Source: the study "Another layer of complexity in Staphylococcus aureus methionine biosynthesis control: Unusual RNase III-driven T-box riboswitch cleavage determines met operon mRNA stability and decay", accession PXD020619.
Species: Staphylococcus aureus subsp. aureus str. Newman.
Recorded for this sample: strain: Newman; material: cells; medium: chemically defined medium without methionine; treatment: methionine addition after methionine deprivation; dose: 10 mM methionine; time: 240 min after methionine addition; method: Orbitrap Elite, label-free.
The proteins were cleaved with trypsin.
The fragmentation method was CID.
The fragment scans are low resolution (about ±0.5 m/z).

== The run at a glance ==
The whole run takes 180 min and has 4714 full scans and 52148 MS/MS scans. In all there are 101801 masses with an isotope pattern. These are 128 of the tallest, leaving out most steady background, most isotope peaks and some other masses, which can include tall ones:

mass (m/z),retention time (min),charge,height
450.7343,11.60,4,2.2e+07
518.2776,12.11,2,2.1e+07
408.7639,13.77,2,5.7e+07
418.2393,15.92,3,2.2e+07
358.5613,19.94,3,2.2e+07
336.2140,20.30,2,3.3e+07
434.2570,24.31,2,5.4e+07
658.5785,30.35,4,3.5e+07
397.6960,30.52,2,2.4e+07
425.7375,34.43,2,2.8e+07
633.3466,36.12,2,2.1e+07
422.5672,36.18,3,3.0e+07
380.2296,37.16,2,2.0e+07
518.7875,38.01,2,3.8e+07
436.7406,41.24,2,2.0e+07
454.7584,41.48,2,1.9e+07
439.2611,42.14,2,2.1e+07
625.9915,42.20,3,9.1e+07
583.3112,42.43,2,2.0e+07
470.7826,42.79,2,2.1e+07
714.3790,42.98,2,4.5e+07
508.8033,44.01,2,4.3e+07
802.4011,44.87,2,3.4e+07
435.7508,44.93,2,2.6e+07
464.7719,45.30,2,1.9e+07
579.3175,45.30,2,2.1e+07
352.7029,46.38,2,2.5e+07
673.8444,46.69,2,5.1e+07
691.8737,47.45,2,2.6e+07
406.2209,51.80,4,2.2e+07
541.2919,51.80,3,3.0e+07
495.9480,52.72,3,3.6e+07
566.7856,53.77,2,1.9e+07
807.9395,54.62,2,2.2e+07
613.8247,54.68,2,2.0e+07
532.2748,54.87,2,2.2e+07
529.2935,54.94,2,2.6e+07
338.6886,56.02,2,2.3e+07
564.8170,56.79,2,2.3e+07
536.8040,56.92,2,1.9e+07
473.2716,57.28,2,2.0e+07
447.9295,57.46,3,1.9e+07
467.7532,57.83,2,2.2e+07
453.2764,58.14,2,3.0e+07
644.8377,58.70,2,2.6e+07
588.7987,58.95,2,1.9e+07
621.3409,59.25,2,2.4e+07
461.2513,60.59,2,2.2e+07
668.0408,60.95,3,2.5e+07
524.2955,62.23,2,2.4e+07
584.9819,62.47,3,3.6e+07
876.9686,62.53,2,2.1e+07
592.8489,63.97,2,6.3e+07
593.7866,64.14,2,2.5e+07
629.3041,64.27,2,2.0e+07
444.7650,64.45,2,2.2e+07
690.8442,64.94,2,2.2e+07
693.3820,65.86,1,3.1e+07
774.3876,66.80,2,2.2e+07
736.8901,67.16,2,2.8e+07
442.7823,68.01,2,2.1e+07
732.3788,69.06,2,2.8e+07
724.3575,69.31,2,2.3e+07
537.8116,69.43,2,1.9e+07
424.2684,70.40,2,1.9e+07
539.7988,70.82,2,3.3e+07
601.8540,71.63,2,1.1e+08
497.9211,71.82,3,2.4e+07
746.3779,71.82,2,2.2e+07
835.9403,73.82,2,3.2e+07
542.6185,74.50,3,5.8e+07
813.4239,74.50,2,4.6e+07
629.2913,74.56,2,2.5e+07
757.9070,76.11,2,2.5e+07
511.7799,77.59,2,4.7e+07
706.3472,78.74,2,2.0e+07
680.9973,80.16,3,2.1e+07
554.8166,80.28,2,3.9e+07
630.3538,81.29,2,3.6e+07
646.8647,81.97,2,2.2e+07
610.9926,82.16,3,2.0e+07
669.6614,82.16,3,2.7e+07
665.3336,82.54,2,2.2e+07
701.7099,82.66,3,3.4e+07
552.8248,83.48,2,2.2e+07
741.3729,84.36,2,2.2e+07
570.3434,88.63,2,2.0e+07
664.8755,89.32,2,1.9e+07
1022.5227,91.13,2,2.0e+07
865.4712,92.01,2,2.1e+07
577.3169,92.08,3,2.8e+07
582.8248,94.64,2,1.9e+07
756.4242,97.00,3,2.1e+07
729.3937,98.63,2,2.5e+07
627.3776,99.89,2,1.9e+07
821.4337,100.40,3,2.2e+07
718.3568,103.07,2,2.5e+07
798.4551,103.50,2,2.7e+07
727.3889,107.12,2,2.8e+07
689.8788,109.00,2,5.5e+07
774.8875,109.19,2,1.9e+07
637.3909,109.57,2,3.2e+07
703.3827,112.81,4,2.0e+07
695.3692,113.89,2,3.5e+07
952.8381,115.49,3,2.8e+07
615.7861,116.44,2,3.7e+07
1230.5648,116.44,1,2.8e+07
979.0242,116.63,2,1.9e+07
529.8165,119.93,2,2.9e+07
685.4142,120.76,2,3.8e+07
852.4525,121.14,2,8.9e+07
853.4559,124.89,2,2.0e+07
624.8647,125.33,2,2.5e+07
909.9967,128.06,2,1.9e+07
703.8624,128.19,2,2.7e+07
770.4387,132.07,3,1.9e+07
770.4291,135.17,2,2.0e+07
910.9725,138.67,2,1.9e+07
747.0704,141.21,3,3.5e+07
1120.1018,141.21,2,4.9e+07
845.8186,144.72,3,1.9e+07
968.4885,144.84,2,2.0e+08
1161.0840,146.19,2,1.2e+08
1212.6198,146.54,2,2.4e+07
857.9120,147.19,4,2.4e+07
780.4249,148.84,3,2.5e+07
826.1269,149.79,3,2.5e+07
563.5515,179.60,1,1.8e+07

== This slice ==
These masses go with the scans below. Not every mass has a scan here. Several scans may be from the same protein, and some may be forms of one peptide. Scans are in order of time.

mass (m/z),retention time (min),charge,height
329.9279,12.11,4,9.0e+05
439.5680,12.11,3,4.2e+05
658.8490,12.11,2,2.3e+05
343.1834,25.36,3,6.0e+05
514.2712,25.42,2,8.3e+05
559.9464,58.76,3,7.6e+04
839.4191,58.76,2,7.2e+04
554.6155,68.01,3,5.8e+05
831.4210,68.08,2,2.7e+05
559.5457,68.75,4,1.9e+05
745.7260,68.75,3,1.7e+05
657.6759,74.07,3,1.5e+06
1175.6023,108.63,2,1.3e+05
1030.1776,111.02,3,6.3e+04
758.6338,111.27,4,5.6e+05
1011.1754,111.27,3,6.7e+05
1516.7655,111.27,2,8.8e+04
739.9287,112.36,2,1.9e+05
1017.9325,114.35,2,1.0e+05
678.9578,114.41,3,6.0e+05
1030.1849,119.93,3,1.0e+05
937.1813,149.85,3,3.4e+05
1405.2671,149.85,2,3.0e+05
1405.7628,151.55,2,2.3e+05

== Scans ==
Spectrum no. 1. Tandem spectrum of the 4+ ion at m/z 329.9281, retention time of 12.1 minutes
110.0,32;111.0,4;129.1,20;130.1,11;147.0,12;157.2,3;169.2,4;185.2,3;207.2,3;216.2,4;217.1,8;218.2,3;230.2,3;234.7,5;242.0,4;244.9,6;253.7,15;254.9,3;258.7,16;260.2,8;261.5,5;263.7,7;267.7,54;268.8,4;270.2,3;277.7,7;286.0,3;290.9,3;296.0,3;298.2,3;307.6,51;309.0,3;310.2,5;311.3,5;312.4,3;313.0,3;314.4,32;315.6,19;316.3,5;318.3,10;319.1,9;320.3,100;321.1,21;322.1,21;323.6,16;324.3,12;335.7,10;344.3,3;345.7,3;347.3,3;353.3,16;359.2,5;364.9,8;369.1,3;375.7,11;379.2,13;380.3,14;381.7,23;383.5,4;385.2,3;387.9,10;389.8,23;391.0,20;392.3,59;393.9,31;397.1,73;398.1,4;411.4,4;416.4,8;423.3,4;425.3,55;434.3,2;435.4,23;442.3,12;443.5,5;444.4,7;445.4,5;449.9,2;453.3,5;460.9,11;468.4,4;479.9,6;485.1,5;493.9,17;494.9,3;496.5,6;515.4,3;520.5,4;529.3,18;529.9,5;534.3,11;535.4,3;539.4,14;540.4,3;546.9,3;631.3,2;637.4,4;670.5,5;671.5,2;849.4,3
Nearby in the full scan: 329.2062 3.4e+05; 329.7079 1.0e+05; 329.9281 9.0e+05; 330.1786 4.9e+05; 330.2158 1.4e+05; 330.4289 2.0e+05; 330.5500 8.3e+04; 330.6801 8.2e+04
Annotated peaks: 147.0 = y1 +K, 260.2 = y2 +I, 468.4 = y4 +HA, 539.4 = y5 +A, 670.5 = y6 +M, 335.7 = y6++, 392.3 = y7++ +L, 460.9 = y8++ +H, 307.6 = y8+++, 393.9 = y11+++ +STA, 397.1 = b4, 534.3 = b5 +H, 267.7 = b5++, 324.3 = b6++ +L, 389.8 = b7++ +M, 849.4 = b8 +A, 425.3 = b8++, 493.9 = b9++ +H, 529.3 = b10++ +A, 353.3 = b10+++, 129.1 = y1-H2O, 379.2 = b4-H2O, 110.0 = immonium H, 398.1 = b4 isotope, 535.4 = b5 isotope, 540.4 = y5 isotope, 671.5 = y6 isotope
Best candidate: HSTAHLMAHAIK (almost certain)
Protein: Threonine--tRNA ligase (thrS, A6QHL6)

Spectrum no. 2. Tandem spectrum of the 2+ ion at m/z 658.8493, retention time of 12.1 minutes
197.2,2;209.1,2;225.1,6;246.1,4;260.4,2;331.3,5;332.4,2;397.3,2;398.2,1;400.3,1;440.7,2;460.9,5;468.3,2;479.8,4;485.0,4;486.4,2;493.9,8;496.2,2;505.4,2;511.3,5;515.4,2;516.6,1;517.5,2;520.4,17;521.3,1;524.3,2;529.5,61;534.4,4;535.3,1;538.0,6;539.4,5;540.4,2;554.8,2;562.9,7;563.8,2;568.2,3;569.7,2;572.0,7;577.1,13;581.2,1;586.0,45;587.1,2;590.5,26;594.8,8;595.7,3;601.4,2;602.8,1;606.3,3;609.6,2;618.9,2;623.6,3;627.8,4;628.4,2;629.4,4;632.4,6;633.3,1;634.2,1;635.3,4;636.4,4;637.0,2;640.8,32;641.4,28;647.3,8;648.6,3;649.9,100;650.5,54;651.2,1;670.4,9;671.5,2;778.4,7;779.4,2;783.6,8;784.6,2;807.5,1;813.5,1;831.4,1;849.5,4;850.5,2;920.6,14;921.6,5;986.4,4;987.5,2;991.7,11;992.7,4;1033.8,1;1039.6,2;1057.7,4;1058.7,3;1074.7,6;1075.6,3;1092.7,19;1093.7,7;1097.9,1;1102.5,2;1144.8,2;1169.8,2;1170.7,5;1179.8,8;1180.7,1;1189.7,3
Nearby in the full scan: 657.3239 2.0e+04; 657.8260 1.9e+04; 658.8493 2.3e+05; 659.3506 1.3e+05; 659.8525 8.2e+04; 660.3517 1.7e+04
Same neutral mass as scan 1, at another charge and at about the same time. The peaks in common include scan 1's b5, b8, b9++, b10++, y4, y5, y6 and y8++.
Annotated peaks: 331.3 = y3 +AIK, 468.3 = y4 +H, 539.4 = y5 +A, 670.4 = y6 +M, 783.6 = y7 +L, 920.6 = y8 +H, 460.9 = y8++, 991.7 = y9 +A, 1092.7 = y10 +T, 1179.8 = y11 +S, 590.5 = y11++, 225.1 = b2 +HS, 397.3 = b4 +TA, 534.4 = b5 +H, 647.3 = b6 +L, 778.4 = b7 +M, 849.5 = b8 +A, 986.4 = b9 +H, 493.9 = b9++, 529.5 = b10++ +A, 1170.7 = b11 +I, 586.0 = b11++, 1074.7 = y10-H2O, 629.4 = b6-H2O, 520.4 = b10-H2O++, 577.1 = b11-H2O++, 649.9 = p-H2O++, 535.3 = b5 isotope, 540.4 = y5 isotope, 671.5 = y6 isotope, 779.4 = b7 isotope, 784.6 = y7 isotope, 850.5 = b8 isotope, 921.6 = y8 isotope, 987.5 = b9 isotope, 992.7 = y9 isotope, 1093.7 = y10 isotope, 1180.7 = y11 isotope
Best candidate: HSTAHLMAHAIK (almost certain)
Protein: Threonine--tRNA ligase (thrS, A6QHL6)

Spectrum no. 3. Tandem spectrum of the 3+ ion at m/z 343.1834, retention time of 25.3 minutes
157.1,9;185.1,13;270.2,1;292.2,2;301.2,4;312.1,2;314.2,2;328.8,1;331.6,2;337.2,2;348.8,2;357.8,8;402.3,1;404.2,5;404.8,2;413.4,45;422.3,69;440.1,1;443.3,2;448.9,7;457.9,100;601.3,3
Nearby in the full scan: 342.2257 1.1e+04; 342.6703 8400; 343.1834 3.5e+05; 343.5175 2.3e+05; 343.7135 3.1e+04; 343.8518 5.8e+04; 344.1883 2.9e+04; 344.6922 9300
Annotated peaks: 312.1 = y2 +HR, 601.3 = y5 +GTM, 301.2 = y5++, 357.8 = y6++ +L, 422.3 = y7++ +E, 457.9 = y8++ +A, 185.1 = b2 +IA, 314.2 = b3 +E, 413.4 = y7-H2O++, 448.9 = y8-H2O++, 157.1 = a2 or y1-H2O
Best candidate: IAELGTMHR (almost certain)
Protein: Threonine--tRNA ligase (thrS, A6QHL6)

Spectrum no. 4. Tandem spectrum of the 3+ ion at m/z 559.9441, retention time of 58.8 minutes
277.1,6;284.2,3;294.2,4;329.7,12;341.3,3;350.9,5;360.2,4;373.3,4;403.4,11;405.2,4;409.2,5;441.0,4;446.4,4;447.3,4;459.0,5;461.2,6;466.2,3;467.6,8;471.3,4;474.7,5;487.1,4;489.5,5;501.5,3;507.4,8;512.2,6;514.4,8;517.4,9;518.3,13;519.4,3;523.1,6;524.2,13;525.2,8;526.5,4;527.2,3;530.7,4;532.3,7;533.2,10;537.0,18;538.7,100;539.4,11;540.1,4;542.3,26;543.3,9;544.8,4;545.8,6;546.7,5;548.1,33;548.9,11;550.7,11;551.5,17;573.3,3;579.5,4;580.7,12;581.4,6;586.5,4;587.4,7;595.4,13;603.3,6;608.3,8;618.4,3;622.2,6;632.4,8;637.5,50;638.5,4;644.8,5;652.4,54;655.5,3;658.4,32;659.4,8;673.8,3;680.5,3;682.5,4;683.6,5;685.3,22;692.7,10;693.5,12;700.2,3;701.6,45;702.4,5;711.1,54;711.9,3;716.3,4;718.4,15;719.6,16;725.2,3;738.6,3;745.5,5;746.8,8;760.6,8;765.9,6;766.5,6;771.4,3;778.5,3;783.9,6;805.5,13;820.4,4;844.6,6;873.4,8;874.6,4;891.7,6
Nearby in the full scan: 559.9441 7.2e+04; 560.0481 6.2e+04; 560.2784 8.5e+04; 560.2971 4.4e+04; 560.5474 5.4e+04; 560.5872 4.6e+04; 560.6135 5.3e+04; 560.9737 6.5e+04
Annotated peaks: 446.4 = y4, 658.4 = y6 +PD, 329.7 = y6++, 805.5 = y7 +F, 403.4 = y7++, 467.6 = y8++ +Q, 524.2 = y9++ +I, 580.7 = y10++ +N, 637.5 = y11++ +I, 701.6 = y12++ +Q, 277.1 = b2 +M(ox)E, 405.2 = b3 +Q, 518.3 = b4 +I, 632.4 = b5 +N, 873.4 = b7 +IQ, 693.5 = b12-H2O++, 519.4 = b4 isotope, 659.4 = y6 isotope, 874.6 = b7 isotope
Best candidate: M(ox)EQINIQFPDGNKK (highly likely)
Protein: Threonine--tRNA ligase (thrS, A6QHL6)

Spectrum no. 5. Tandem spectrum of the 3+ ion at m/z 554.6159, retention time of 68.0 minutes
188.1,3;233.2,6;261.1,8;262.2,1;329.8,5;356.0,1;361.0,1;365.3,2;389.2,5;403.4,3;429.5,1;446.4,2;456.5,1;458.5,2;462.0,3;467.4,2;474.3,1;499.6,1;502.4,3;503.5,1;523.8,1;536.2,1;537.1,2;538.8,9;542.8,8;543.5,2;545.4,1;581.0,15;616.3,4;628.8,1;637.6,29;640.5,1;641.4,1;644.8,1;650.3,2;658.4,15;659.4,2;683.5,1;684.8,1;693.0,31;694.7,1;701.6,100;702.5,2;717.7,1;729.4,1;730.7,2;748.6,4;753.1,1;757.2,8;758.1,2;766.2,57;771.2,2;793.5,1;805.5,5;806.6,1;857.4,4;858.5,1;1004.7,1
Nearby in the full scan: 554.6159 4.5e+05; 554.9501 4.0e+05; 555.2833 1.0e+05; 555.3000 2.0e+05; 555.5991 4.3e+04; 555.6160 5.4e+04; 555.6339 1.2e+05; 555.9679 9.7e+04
Compared with scan 4, this peptide measures about 15.98 Da lighter. The peaks in common include that scan's y6, y6++, y7, y7++, y8++, y10++ and y12++. Shifted by that mass: scan 4's b2 to 261.1, b3 to 389.2, b4 to 502.4, b5 to 616.3, b7 to 857.4.
Annotated peaks: 658.4 = y6, 329.8 = y6++, 805.5 = y7 +F, 403.4 = y7++, 467.4 = y8++ +Q, 581.0 = y10++ +NI, 701.6 = y12++ +QI, 766.2 = y13++ +E, 261.1 = b2 +ME, 389.2 = b3 +Q, 502.4 = b4 +I, 616.3 = b5 +N, 857.4 = b7 +IQ, 757.2 = y13-H2O++, 233.2 = a2, 637.6 = y11++ or b11++, 503.5 = b4 isotope, 659.4 = y6 isotope, 806.6 = y7 isotope, 858.5 = b7 isotope
Best candidate: MEQINIQFPDGNKK (almost certain)
Protein: Threonine--tRNA ligase (thrS, A6QHL6)

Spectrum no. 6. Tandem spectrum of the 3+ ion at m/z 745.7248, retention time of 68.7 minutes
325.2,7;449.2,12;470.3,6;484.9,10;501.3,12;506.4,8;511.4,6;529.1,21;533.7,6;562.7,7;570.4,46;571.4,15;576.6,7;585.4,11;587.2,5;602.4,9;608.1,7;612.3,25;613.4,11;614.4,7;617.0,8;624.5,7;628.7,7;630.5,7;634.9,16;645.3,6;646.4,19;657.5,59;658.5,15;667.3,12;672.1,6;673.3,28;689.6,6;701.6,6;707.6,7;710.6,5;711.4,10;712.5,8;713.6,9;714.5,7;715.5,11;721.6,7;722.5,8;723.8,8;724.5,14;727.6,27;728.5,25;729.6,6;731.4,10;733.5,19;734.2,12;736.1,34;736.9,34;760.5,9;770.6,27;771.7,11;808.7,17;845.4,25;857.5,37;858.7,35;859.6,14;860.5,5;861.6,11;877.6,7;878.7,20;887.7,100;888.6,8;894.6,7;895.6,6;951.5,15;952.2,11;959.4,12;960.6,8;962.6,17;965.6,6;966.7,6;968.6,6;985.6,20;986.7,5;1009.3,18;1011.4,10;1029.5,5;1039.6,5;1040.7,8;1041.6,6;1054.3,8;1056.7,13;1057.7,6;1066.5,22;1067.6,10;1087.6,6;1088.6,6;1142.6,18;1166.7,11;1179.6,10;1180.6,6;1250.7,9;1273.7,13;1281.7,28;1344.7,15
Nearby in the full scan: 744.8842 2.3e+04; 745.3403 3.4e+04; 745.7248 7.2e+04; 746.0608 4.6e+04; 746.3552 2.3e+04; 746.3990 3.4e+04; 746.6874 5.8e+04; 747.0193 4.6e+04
Annotated peaks: 570.4 = y5, 657.5 = y6 +S, 770.6 = y7 +I, 857.5 = y8 +S, 985.6 = y9 +Q, 1056.7 = y10 +A, 529.1 = y10++, 585.4 = y11++ +I, 707.6 = y13++ +ED, 808.7 = y15++ +TT, 887.7 = y17++ +GT, 1009.3 = y19++ +DK, 951.5 = b9, 1066.5 = b10 +D, 1179.6 = b11 +I, 1250.7 = b12 +A, 733.5 = b14++ +QS, 968.6 = y9-NH3, 1039.6 = y10-NH3, 501.3 = b5-H2O, 602.4 = b6-H2O, 617.0 = b12-H2O++, 724.5 = b14-H2O++, 571.4 = y5 isotope, 658.5 = y6 isotope, 771.7 = y7 isotope, 986.7 = y9 isotope, 1057.7 = y10 isotope, 1067.6 = b10 isotope, 1180.6 = b11 isotope
Best candidate: AFDKGTTTEDIAQSISPGLRK (almost certain)
Protein: Threonine--tRNA ligase (thrS, A6QHL6)

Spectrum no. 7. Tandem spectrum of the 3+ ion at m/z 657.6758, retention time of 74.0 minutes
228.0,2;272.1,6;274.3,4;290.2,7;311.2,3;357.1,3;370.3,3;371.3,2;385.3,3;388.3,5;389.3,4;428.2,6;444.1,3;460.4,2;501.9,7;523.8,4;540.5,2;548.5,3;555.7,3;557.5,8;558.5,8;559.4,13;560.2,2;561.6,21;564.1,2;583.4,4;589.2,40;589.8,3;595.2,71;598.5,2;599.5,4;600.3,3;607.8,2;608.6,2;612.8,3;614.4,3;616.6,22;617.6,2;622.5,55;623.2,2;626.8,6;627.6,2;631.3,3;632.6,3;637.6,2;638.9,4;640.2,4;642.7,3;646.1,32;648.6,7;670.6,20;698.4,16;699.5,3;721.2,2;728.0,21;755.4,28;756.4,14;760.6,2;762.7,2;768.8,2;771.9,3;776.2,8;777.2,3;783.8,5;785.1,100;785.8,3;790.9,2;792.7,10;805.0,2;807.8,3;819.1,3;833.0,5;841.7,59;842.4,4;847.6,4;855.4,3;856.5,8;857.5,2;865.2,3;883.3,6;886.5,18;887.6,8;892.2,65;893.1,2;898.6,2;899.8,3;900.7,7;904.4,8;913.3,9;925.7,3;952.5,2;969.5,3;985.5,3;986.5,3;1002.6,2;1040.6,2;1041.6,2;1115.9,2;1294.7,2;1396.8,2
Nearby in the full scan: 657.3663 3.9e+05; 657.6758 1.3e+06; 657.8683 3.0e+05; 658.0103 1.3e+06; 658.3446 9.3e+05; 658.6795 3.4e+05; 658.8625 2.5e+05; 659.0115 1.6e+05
Annotated peaks: 388.3 = y3 +QIK, 1002.6 = y8, 501.9 = y8++, 670.6 = y11++ +SHI, 728.0 = y12++ +D, 785.1 = y13++ +N, 841.7 = y14++ +L, 561.6 = y14+++, 892.2 = y15++ +T, 595.2 = y15+++, 290.2 = b3 +GMT, 969.5 = b9, 792.7 = b14++, 913.3 = b16++ +QI, 589.2 = y15-H2O+++, 272.1 = b3-H2O, 614.4 = b6-H2O, 776.2 = y13-H2O++ or y13-NH3++, 904.4 = b16-NH3++ or b16-H2O++
Best candidate: GMTLNDSHIFVRPDQIK (almost certain)
Protein: Threonine--tRNA ligase (thrS, A6QHL6)

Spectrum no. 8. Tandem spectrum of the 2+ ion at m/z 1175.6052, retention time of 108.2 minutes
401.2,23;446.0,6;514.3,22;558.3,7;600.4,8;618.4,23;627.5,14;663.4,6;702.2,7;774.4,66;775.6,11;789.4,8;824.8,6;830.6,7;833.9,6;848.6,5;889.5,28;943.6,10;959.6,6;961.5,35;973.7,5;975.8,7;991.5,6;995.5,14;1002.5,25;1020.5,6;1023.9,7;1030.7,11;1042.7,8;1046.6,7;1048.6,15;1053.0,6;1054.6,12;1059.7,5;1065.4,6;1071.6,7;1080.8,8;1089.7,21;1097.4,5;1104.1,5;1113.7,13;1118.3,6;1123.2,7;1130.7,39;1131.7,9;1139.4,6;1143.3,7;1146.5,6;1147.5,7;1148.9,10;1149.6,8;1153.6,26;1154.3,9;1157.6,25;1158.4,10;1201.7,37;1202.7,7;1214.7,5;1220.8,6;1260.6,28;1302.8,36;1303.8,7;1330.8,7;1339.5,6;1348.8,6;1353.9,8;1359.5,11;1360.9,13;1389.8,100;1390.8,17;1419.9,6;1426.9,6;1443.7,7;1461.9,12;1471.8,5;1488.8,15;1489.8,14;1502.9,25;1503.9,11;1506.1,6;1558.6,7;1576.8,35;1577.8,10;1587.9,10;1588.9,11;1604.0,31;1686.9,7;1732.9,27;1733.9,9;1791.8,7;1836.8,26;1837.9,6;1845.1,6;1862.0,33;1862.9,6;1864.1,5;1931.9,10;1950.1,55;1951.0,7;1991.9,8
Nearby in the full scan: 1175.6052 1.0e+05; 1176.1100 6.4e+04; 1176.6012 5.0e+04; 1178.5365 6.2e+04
Annotated peaks: 401.2 = y3 +PER, 514.3 = y4 +L, 627.5 = y5 +L, 774.4 = y6 +F, 889.5 = y7 +D, 1002.5 = y8 +L, 1130.7 = y9 +Q, 1201.7 = y10 +A, 1302.8 = y11 +T, 1389.8 = y12 +S, 1502.9 = y13 +L, 1604.0 = y14 +T, 1732.9 = y15 +E, 1862.0 = y16 +E, 995.5 = y17++ +K, 1089.7 = y19++ +MG, 618.4 = b6, 848.6 = b8 +ET, 961.5 = b9 +L, 1048.6 = b10 +S, 1149.6 = b11 +T, 1220.8 = b12 +A, 1348.8 = b13 +Q, 1461.9 = b14 +L, 1576.8 = b15 +D, 1836.8 = b17 +FL, 1950.1 = b18 +L, 1113.7 = y9-NH3, 1845.1 = y16-NH3, 600.4 = b6-H2O, 830.6 = b8-H2O, 943.6 = b9-H2O, 1030.7 = b10-H2O, 1330.8 = b13-H2O, 1443.7 = b14-H2O, 1020.5 = a10, 775.6 = y6 isotope, 1131.7 = y9 isotope, 1303.8 = y11 isotope, 1390.8 = y12 isotope, 1503.9 = y13 isotope, 1577.8 = b15 isotope, 1733.9 = y15 isotope, 1837.9 = b17 isotope, 1862.9 = y16 isotope, 1951.0 = b18 isotope
Best candidate: TAMGKEETLSTAQLDFLLPER (almost certain)
Protein: Threonine--tRNA ligase (thrS, A6QHL6)

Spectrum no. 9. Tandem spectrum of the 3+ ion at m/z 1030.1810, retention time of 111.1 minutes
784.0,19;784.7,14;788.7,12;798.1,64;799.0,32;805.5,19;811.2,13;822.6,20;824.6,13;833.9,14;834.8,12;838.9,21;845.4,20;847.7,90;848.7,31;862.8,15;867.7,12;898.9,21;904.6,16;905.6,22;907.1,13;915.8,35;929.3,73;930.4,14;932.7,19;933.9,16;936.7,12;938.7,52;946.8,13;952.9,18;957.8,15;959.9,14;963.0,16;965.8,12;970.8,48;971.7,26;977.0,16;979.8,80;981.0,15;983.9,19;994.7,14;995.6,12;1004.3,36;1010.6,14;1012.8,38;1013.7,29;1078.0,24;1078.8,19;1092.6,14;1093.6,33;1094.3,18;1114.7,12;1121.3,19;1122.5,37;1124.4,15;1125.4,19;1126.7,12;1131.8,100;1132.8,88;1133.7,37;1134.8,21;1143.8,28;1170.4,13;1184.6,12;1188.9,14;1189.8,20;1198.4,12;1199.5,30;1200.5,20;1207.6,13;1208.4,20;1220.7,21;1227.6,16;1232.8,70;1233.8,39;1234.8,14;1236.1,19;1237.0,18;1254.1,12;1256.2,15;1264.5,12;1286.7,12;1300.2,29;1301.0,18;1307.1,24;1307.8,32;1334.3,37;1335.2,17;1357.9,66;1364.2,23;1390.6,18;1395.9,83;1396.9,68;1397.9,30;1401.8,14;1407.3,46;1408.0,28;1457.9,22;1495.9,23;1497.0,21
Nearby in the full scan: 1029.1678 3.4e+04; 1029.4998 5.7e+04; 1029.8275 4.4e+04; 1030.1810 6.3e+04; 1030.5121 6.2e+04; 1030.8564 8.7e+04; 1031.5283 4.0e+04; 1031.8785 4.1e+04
Annotated peaks: 822.6 = y7, 1131.8 = y10 +PVL, 1232.8 = y11 +T, 1395.9 = y12 +Y, 904.6 = b7, 1122.5 = b9 +SM, 798.1 = b13++, 847.7 = b14++ +V, 929.3 = b15++ +Y, 979.8 = b16++ +T, 1132.8 = y10 isotope, 1233.8 = y11 isotope, 1396.9 = y12 isotope
Best candidate: (cam)-YIVDKEVSMGYDHVYTPVLANVDLYK (less likely); else YIVDKEVSMGYDH(cam)VYTPVLANVDLYK (less likely)
The peaks do not settle the modification site.
Protein: Threonine--tRNA ligase (thrS, A6QHL6), if the peptide is right

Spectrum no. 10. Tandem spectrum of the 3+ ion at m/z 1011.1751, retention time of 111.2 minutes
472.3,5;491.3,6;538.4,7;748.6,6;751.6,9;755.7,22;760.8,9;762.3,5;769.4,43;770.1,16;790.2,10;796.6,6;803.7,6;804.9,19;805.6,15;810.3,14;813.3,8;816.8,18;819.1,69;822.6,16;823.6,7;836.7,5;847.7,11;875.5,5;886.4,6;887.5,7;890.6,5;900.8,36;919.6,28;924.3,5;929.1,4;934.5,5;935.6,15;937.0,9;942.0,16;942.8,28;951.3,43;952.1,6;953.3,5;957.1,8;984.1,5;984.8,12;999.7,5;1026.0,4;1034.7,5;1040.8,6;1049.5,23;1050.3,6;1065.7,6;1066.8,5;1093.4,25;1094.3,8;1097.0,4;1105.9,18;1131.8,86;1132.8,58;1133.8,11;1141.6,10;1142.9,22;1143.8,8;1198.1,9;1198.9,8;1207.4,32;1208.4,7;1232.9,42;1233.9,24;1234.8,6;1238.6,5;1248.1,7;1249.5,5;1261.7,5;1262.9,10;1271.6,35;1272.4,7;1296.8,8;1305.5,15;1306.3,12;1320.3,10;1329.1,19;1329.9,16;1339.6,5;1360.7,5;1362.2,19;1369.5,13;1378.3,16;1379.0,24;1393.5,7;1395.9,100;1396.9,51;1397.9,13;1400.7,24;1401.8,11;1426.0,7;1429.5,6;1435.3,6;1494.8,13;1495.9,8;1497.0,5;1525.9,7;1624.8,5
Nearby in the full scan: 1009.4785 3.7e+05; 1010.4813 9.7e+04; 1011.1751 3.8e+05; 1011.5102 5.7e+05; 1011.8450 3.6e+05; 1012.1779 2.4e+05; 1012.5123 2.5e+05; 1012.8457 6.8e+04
Annotated peaks: 538.4 = y4, 751.6 = y6 +NV, 822.6 = y7 +A, 935.6 = y8 +L, 1034.7 = y9 +V, 1131.8 = y10 +P, 1232.9 = y11 +T, 1395.9 = y12 +Y, 1494.8 = y13 +V, 816.8 = y14++ +H, 984.1 = y17++ +GYD, 1093.4 = y19++ +SM, 1142.9 = y20++ +V, 1207.4 = y21++ +E, 1271.6 = y22++ +K, 1329.1 = y23++ +D, 1378.3 = y24++ +V, 919.6 = y24+++, 491.3 = b4, 748.6 = b6 +KE, 847.7 = b7 +V, 934.5 = b8 +S, 1065.7 = b9 +M, 1400.7 = b12 +GYD, 769.4 = b13++ +H, 819.1 = b14++ +V, 900.8 = b15++ +Y, 951.3 = b16++ +T, 999.7 = b17++ +P, 1105.9 = b19++ +VL, 1305.5 = b23++, 1362.2 = b24++ +L, 942.0 = b16-H2O++, 1049.5 = b18++ or y18++, 1198.1 = b21++ or y21-H2O++, 823.6 = y7 isotope, 1066.8 = b9 isotope, 1132.8 = y10 isotope, 1233.9 = y11 isotope, 1396.9 = y12 isotope, 1401.8 = b12 isotope, 1495.9 = y13 isotope
Best candidate: YIVDKEVSMGYDHVYTPVLANVDLYK (almost certain)
Protein: Threonine--tRNA ligase (thrS, A6QHL6)

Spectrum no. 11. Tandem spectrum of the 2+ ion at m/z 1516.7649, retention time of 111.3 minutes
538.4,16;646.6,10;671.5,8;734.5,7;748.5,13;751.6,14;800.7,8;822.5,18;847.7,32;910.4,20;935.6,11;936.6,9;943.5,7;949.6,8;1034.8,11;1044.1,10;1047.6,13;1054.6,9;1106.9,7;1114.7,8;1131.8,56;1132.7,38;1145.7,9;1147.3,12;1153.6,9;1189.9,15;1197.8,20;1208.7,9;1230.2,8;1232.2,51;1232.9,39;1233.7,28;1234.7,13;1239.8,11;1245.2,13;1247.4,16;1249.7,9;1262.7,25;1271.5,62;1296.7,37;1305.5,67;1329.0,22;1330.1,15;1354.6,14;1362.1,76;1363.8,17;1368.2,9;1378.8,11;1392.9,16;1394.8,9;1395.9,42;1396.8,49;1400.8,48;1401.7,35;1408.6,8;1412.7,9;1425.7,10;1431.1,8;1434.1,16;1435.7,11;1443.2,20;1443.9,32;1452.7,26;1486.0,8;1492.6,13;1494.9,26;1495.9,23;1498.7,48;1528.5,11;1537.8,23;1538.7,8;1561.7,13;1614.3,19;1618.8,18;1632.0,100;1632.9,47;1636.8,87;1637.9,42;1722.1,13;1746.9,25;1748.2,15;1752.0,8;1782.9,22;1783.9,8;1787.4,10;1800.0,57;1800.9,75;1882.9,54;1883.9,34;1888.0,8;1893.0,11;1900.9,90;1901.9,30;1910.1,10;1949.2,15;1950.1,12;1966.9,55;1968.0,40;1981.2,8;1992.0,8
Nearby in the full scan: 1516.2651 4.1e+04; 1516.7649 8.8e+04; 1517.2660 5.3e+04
Annotated peaks: 538.4 = y4, 751.6 = y6 +NV, 822.5 = y7 +A, 935.6 = y8 +L, 1034.8 = y9 +V, 1131.8 = y10 +P, 1232.9 = y11 +T, 1395.9 = y12 +Y, 1494.9 = y13 +V, 1632.0 = y14 +H, 1746.9 = y15 +D, 1910.1 = y16 +Y, 1966.9 = y17 +G, 1271.5 = y22++, 1329.0 = y23++ +D, 748.5 = b6, 847.7 = b7 +V, 1400.8 = b12, 1537.8 = b13 +H, 1636.8 = b14 +V, 1800.0 = b15 +Y, 1900.9 = b16 +T, 1305.5 = b23++, 734.5 = y6-NH3, 1114.7 = y10-NH3, 1893.0 = y16-NH3, 1047.6 = b9-H2O, 1618.8 = b14-H2O, 1782.9 = b15-NH3, 1882.9 = b16-H2O, 1132.7 = y10 isotope, 1401.7 = b12 isotope, 1495.9 = y13 isotope, 1538.7 = b13 isotope, 1632.9 = y14 isotope, 1637.9 = b14 isotope, 1783.9 = b15-NH3 isotope, 1800.9 = b15 isotope, 1883.9 = b16-H2O isotope, 1901.9 = b16 isotope, 1968.0 = y17 isotope
Best candidate: YIVDKEVSMGYDHVYTPVLANVDLYK selected as M+1 (almost certain)
Protein: Threonine--tRNA ligase (thrS, A6QHL6)

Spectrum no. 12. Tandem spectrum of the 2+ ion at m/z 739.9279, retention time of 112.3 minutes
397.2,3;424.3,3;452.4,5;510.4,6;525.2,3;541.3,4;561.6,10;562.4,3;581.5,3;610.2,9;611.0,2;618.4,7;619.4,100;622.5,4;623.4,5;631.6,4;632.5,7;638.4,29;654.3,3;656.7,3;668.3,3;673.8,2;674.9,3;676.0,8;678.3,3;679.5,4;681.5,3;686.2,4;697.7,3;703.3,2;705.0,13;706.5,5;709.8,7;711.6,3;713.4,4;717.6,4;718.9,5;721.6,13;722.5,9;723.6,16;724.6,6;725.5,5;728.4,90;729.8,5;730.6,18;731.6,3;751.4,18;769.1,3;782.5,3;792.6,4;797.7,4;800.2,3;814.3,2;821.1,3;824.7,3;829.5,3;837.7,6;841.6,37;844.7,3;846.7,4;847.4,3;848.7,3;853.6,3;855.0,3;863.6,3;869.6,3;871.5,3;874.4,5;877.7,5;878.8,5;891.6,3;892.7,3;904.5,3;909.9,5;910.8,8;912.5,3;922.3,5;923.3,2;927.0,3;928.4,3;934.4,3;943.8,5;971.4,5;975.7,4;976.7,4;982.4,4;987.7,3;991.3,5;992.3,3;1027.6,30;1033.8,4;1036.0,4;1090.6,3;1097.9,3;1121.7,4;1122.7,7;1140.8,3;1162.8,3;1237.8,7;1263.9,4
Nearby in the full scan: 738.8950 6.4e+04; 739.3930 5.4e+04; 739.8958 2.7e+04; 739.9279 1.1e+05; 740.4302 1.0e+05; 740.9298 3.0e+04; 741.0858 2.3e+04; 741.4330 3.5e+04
Annotated peaks: 728.4 = y7, 841.6 = y8 +L, 1027.6 = y9 +W, 1237.8 = y11 +PL, 619.4 = y11++, 676.0 = y12++ +L, 452.4 = b5, 638.4 = b6 +W, 751.4 = b7 +L, 1090.6 = b11, 1122.7 = y10-H2O, 723.6 = a7
Best candidate: AGLPLWLPNGATIR (almost certain)
Protein: Threonine--tRNA ligase (thrS, A6QHL6)

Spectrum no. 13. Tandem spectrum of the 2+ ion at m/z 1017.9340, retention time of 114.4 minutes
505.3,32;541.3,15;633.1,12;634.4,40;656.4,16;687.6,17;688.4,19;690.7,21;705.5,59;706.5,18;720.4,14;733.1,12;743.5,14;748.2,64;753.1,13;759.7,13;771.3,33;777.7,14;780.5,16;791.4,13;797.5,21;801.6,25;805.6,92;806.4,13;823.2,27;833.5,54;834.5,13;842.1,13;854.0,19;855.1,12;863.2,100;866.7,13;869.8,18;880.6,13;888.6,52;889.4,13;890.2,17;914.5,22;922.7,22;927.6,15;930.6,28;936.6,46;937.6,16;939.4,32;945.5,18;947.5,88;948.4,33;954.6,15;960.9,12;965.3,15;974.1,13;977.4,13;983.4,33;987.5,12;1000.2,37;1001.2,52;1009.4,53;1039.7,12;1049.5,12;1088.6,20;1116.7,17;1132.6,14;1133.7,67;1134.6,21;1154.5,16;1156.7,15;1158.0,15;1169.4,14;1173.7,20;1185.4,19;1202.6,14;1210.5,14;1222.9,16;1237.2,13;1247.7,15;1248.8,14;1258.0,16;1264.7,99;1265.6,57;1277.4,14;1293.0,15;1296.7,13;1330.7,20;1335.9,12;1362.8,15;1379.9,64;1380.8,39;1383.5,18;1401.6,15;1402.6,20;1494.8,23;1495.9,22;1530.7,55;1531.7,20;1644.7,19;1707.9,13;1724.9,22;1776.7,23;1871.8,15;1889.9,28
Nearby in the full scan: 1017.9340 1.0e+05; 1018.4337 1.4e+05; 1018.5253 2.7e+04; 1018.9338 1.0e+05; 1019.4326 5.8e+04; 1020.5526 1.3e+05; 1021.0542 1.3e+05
Annotated peaks: 505.3 = y4, 634.4 = y5 +E, 705.5 = y6 +A, 833.5 = y7 +K, 947.5 = y8 +N, 1133.7 = y9 +W, 1264.7 = y10 +M, 633.1 = y10++, 1379.9 = y11 +D, 1494.8 = y12 +D, 748.2 = y12++, 805.6 = y13++ +D, 1724.9 = y14 +D, 863.2 = y14++, 1871.8 = y15 +F, 936.6 = y15++, 541.3 = b4, 656.4 = b5 +D, 771.3 = b6 +D, 1202.6 = b9 +MWN, 1330.7 = b10 +K, 1401.6 = b11 +A, 1530.7 = b12 +E, 1644.7 = b13 +N, 888.6 = b14++ +M, 688.4 = y6-NH3, 1247.7 = y10-NH3, 1185.4 = b9-NH3, 1383.5 = b11-H2O, 706.5 = y6 isotope, 834.5 = y7 isotope, 948.4 = y8 isotope, 1134.6 = y9 isotope, 1248.8 = y10-NH3 isotope, 1265.6 = y10 isotope, 1380.8 = y11 isotope, 1495.9 = y12 isotope, 1531.7 = b12 isotope
Best candidate: YFDDDDMWNKAENMLK (almost certain)
Protein: Threonine--tRNA ligase (thrS, A6QHL6)

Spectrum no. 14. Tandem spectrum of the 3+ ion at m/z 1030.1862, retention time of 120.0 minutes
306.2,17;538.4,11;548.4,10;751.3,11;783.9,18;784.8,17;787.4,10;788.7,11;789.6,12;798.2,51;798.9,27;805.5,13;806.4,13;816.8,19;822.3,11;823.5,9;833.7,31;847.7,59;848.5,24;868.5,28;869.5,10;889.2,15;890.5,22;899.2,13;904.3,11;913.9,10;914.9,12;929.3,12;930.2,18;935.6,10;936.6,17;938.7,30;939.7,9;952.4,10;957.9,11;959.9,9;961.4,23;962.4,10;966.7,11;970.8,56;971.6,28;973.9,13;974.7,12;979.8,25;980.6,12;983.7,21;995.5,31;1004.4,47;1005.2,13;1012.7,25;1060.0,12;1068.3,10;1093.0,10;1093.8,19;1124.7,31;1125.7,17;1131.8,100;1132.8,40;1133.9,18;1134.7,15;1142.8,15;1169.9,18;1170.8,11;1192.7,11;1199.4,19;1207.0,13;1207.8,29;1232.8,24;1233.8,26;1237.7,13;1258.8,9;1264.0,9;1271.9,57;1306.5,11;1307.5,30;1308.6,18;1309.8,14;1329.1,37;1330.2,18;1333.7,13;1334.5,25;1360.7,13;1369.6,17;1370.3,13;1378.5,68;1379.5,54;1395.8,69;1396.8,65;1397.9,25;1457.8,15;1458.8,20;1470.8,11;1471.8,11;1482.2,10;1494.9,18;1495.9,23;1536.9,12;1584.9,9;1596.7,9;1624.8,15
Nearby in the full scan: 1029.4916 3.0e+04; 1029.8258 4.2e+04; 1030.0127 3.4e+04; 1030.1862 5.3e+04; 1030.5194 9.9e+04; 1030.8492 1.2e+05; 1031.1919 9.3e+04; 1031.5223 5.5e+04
Compared with scan 10, this peptide measures about 57.03 Da heavier. Recurring here: scan 10's y12, y13, y14++, y19++, y20++, y21++, y23++ and y24++. Moved by the same mass, divided by the ion's charge: scan 10's b4 to 548.4, b7 to 904.3, b12 to 1457.8, b13++ to 798.2, b14++ to 847.7.
Annotated peaks: 538.4 = y4, 751.3 = y6 +NV, 822.3 = y7 +A, 935.6 = y8 +L, 1131.8 = y10 +PV, 1232.8 = y11 +T, 1395.8 = y12 +Y, 1494.9 = y13 +V, 816.8 = y14++ +H, 1093.0 = y19++, 1142.8 = y20++ +V, 1207.0 = y21++ +E, 1329.1 = y23++ +DK, 1378.5 = y24++ +V, 548.4 = b4, 904.3 = b7 +KEV, 1457.8 = b12, 798.2 = b13++ +H, 847.7 = b14++ +V, 929.3 = b15++ +Y, 979.8 = b16++ +T, 1169.9 = b20++, 1333.7 = b23++ +NVD, 787.4 = b6-H2O, 306.2 = a2, 1132.8 = y10 isotope, 1396.8 = y12 isotope
Best candidate: (cam)-YIVDKEVSMGYDHVYTPVLANVDLYK (more likely than not)
Protein: Threonine--tRNA ligase (thrS, A6QHL6), if the peptide is right

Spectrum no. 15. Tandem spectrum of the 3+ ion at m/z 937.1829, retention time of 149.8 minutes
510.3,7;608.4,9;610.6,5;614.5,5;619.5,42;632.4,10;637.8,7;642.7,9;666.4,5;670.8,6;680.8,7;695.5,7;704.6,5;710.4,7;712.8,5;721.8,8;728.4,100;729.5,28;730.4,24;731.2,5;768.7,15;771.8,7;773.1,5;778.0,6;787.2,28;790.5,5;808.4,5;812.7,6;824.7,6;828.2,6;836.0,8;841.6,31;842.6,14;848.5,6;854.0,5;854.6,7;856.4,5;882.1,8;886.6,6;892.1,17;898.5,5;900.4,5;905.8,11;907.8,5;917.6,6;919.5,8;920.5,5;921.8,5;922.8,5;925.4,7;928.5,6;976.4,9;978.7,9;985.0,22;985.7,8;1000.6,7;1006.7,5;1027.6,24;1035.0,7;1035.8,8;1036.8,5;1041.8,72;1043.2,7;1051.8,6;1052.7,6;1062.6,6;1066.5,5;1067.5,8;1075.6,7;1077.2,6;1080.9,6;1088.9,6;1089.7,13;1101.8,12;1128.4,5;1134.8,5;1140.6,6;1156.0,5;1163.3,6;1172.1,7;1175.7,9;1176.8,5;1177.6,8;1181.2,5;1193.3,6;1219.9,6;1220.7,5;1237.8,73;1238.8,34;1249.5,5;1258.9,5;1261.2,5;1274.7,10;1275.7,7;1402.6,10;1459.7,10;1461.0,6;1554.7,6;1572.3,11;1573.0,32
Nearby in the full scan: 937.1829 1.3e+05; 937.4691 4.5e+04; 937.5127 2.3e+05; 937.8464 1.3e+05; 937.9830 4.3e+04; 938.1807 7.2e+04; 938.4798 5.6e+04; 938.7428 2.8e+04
Relative to scan 12, this peptide measures about 1330.69 Da heavier. The peaks in common include that scan's y7, y8, y9, y11 and y11++.
Annotated peaks: 728.4 = y7, 841.6 = y8 +L, 1027.6 = y9 +W, 1237.8 = y11 +PL, 619.5 = y11++, 704.6 = y13++ +GL, 768.7 = y15++ +GA, 1089.7 = y21++, 1163.3 = y22++ +F, 632.4 = b5, 1062.6 = b9, 1274.7 = b11 +LV, 1459.7 = b14 +GAG, 1573.0 = b15 +L, 787.2 = b15++, 892.1 = b17++ +PL, 985.0 = b18++ +W, 1041.8 = b19++ +L, 710.4 = y7-H2O, 976.4 = b18-H2O++, 1175.7 = b10 or b22++, 729.5 = y7 isotope, 842.6 = y8 isotope, 1238.8 = y11 isotope, 1275.7 = b11 isotope
Best candidate: ELELFTNSQLVGAGLPLWLPNGATIR (almost certain)
Protein: Threonine--tRNA ligase (thrS, A6QHL6)

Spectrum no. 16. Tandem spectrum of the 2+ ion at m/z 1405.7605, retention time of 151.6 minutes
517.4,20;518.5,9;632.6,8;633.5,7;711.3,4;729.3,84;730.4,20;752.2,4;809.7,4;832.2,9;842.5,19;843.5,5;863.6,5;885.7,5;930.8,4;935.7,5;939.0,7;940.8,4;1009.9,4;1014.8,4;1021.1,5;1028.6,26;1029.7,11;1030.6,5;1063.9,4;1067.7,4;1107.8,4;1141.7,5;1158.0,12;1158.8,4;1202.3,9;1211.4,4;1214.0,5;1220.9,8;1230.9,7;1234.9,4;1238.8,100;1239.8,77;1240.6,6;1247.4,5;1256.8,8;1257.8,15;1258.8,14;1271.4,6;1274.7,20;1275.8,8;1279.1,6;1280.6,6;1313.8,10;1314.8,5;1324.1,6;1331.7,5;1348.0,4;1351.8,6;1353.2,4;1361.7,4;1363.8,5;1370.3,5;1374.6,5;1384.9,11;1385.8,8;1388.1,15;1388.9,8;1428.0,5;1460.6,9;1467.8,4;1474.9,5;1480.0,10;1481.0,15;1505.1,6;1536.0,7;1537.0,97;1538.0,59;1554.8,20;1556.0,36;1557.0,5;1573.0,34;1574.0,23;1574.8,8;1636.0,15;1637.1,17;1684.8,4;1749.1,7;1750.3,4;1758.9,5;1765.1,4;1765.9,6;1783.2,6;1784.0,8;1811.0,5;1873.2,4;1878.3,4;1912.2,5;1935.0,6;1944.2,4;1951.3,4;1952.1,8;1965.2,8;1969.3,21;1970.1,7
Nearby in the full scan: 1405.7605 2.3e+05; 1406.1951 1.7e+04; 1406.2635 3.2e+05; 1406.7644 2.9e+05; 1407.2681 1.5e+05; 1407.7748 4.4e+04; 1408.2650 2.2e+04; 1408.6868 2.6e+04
Annotated peaks: 517.4 = y5, 729.3 = y7 +PN(deam), 842.5 = y8 +L, 1028.6 = y9 +W, 1141.7 = y10 +L, 1238.8 = y11 +P, 1351.8 = y12 +L, 1480.0 = y14 +AG, 1537.0 = y15 +G, 1636.0 = y16 +V, 1749.1 = y17 +L, 1274.7 = b11, 1331.7 = b12 +G, 1573.0 = b15 +AGL, 1158.8 = b10-NH3, 1256.8 = b11-H2O, 1257.8 = b11-NH3, 1313.8 = b12-H2O, 1554.8 = b15-H2O, 1765.1 = b17-H2O, 1765.9 = b17-NH3, 1952.1 = b18-NH3, 518.5 = y5 isotope, 730.4 = y7 isotope, 843.5 = y8 isotope, 1029.7 = y9 isotope, 1239.8 = y11 isotope, 1258.8 = b11-NH3 isotope, 1275.8 = b11 isotope, 1538.0 = y15 isotope, 1574.0 = b15 isotope, 1637.1 = y16 isotope
Best candidate: ELELFTNSQLVGAGLPLWLPN(deam)GATIR (highly likely)
Protein: Threonine--tRNA ligase (thrS, A6QHL6)

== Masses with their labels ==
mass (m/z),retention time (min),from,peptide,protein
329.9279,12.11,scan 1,HSTAHLMAHAIK,thrS
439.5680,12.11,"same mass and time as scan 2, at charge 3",HSTAHLMAHAIK,thrS
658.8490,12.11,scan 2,HSTAHLMAHAIK,thrS
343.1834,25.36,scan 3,IAELGTMHR,thrS
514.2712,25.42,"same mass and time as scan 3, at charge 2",IAELGTMHR,thrS
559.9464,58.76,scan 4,M(ox)EQINIQFPDGNKK,thrS
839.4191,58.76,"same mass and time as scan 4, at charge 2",M(ox)EQINIQFPDGNKK,thrS
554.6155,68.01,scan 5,MEQINIQFPDGNKK,thrS
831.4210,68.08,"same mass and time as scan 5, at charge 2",MEQINIQFPDGNKK,thrS
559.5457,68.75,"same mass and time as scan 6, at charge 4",AFDKGTTTEDIAQSISPGLRK,thrS
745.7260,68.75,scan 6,AFDKGTTTEDIAQSISPGLRK,thrS
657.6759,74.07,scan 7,GMTLNDSHIFVRPDQIK,thrS
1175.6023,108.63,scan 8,TAMGKEETLSTAQLDFLLPER,thrS
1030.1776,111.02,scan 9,(cam)-YIVDKEVSMGYDHVYTPVLANVDLYK (only a guess),"thrS, if the peptide is right"
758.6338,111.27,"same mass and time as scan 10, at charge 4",YIVDKEVSMGYDHVYTPVLANVDLYK,thrS
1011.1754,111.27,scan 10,YIVDKEVSMGYDHVYTPVLANVDLYK,thrS
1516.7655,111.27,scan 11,YIVDKEVSMGYDHVYTPVLANVDLYK selected as M+1,thrS
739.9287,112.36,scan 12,AGLPLWLPNGATIR,thrS
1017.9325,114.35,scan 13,YFDDDDMWNKAENMLK,thrS
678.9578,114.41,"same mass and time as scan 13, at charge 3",YFDDDDMWNKAENMLK,thrS
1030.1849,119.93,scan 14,(cam)-YIVDKEVSMGYDHVYTPVLANVDLYK (uncertain),"thrS, if the peptide is right"
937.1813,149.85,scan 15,ELELFTNSQLVGAGLPLWLPNGATIR,thrS
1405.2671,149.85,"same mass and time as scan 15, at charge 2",ELELFTNSQLVGAGLPLWLPNGATIR,thrS
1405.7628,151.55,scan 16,ELELFTNSQLVGAGLPLWLPN(deam)GATIR,thrS

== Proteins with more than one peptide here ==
- Scans 1, 2, 3, 4, 5, 6, 7, 8, 10, 11, 12, 13, 15 and 16: 10 peptides of Threonine--tRNA ligase (thrS, A6QHL6). These scans cover residues 1-35, 75-86, 249-274, 280-305, 357-365, 380-396, 433-448 and 478-498 of its 645 residues. Scans 9 and 14 may belong here too.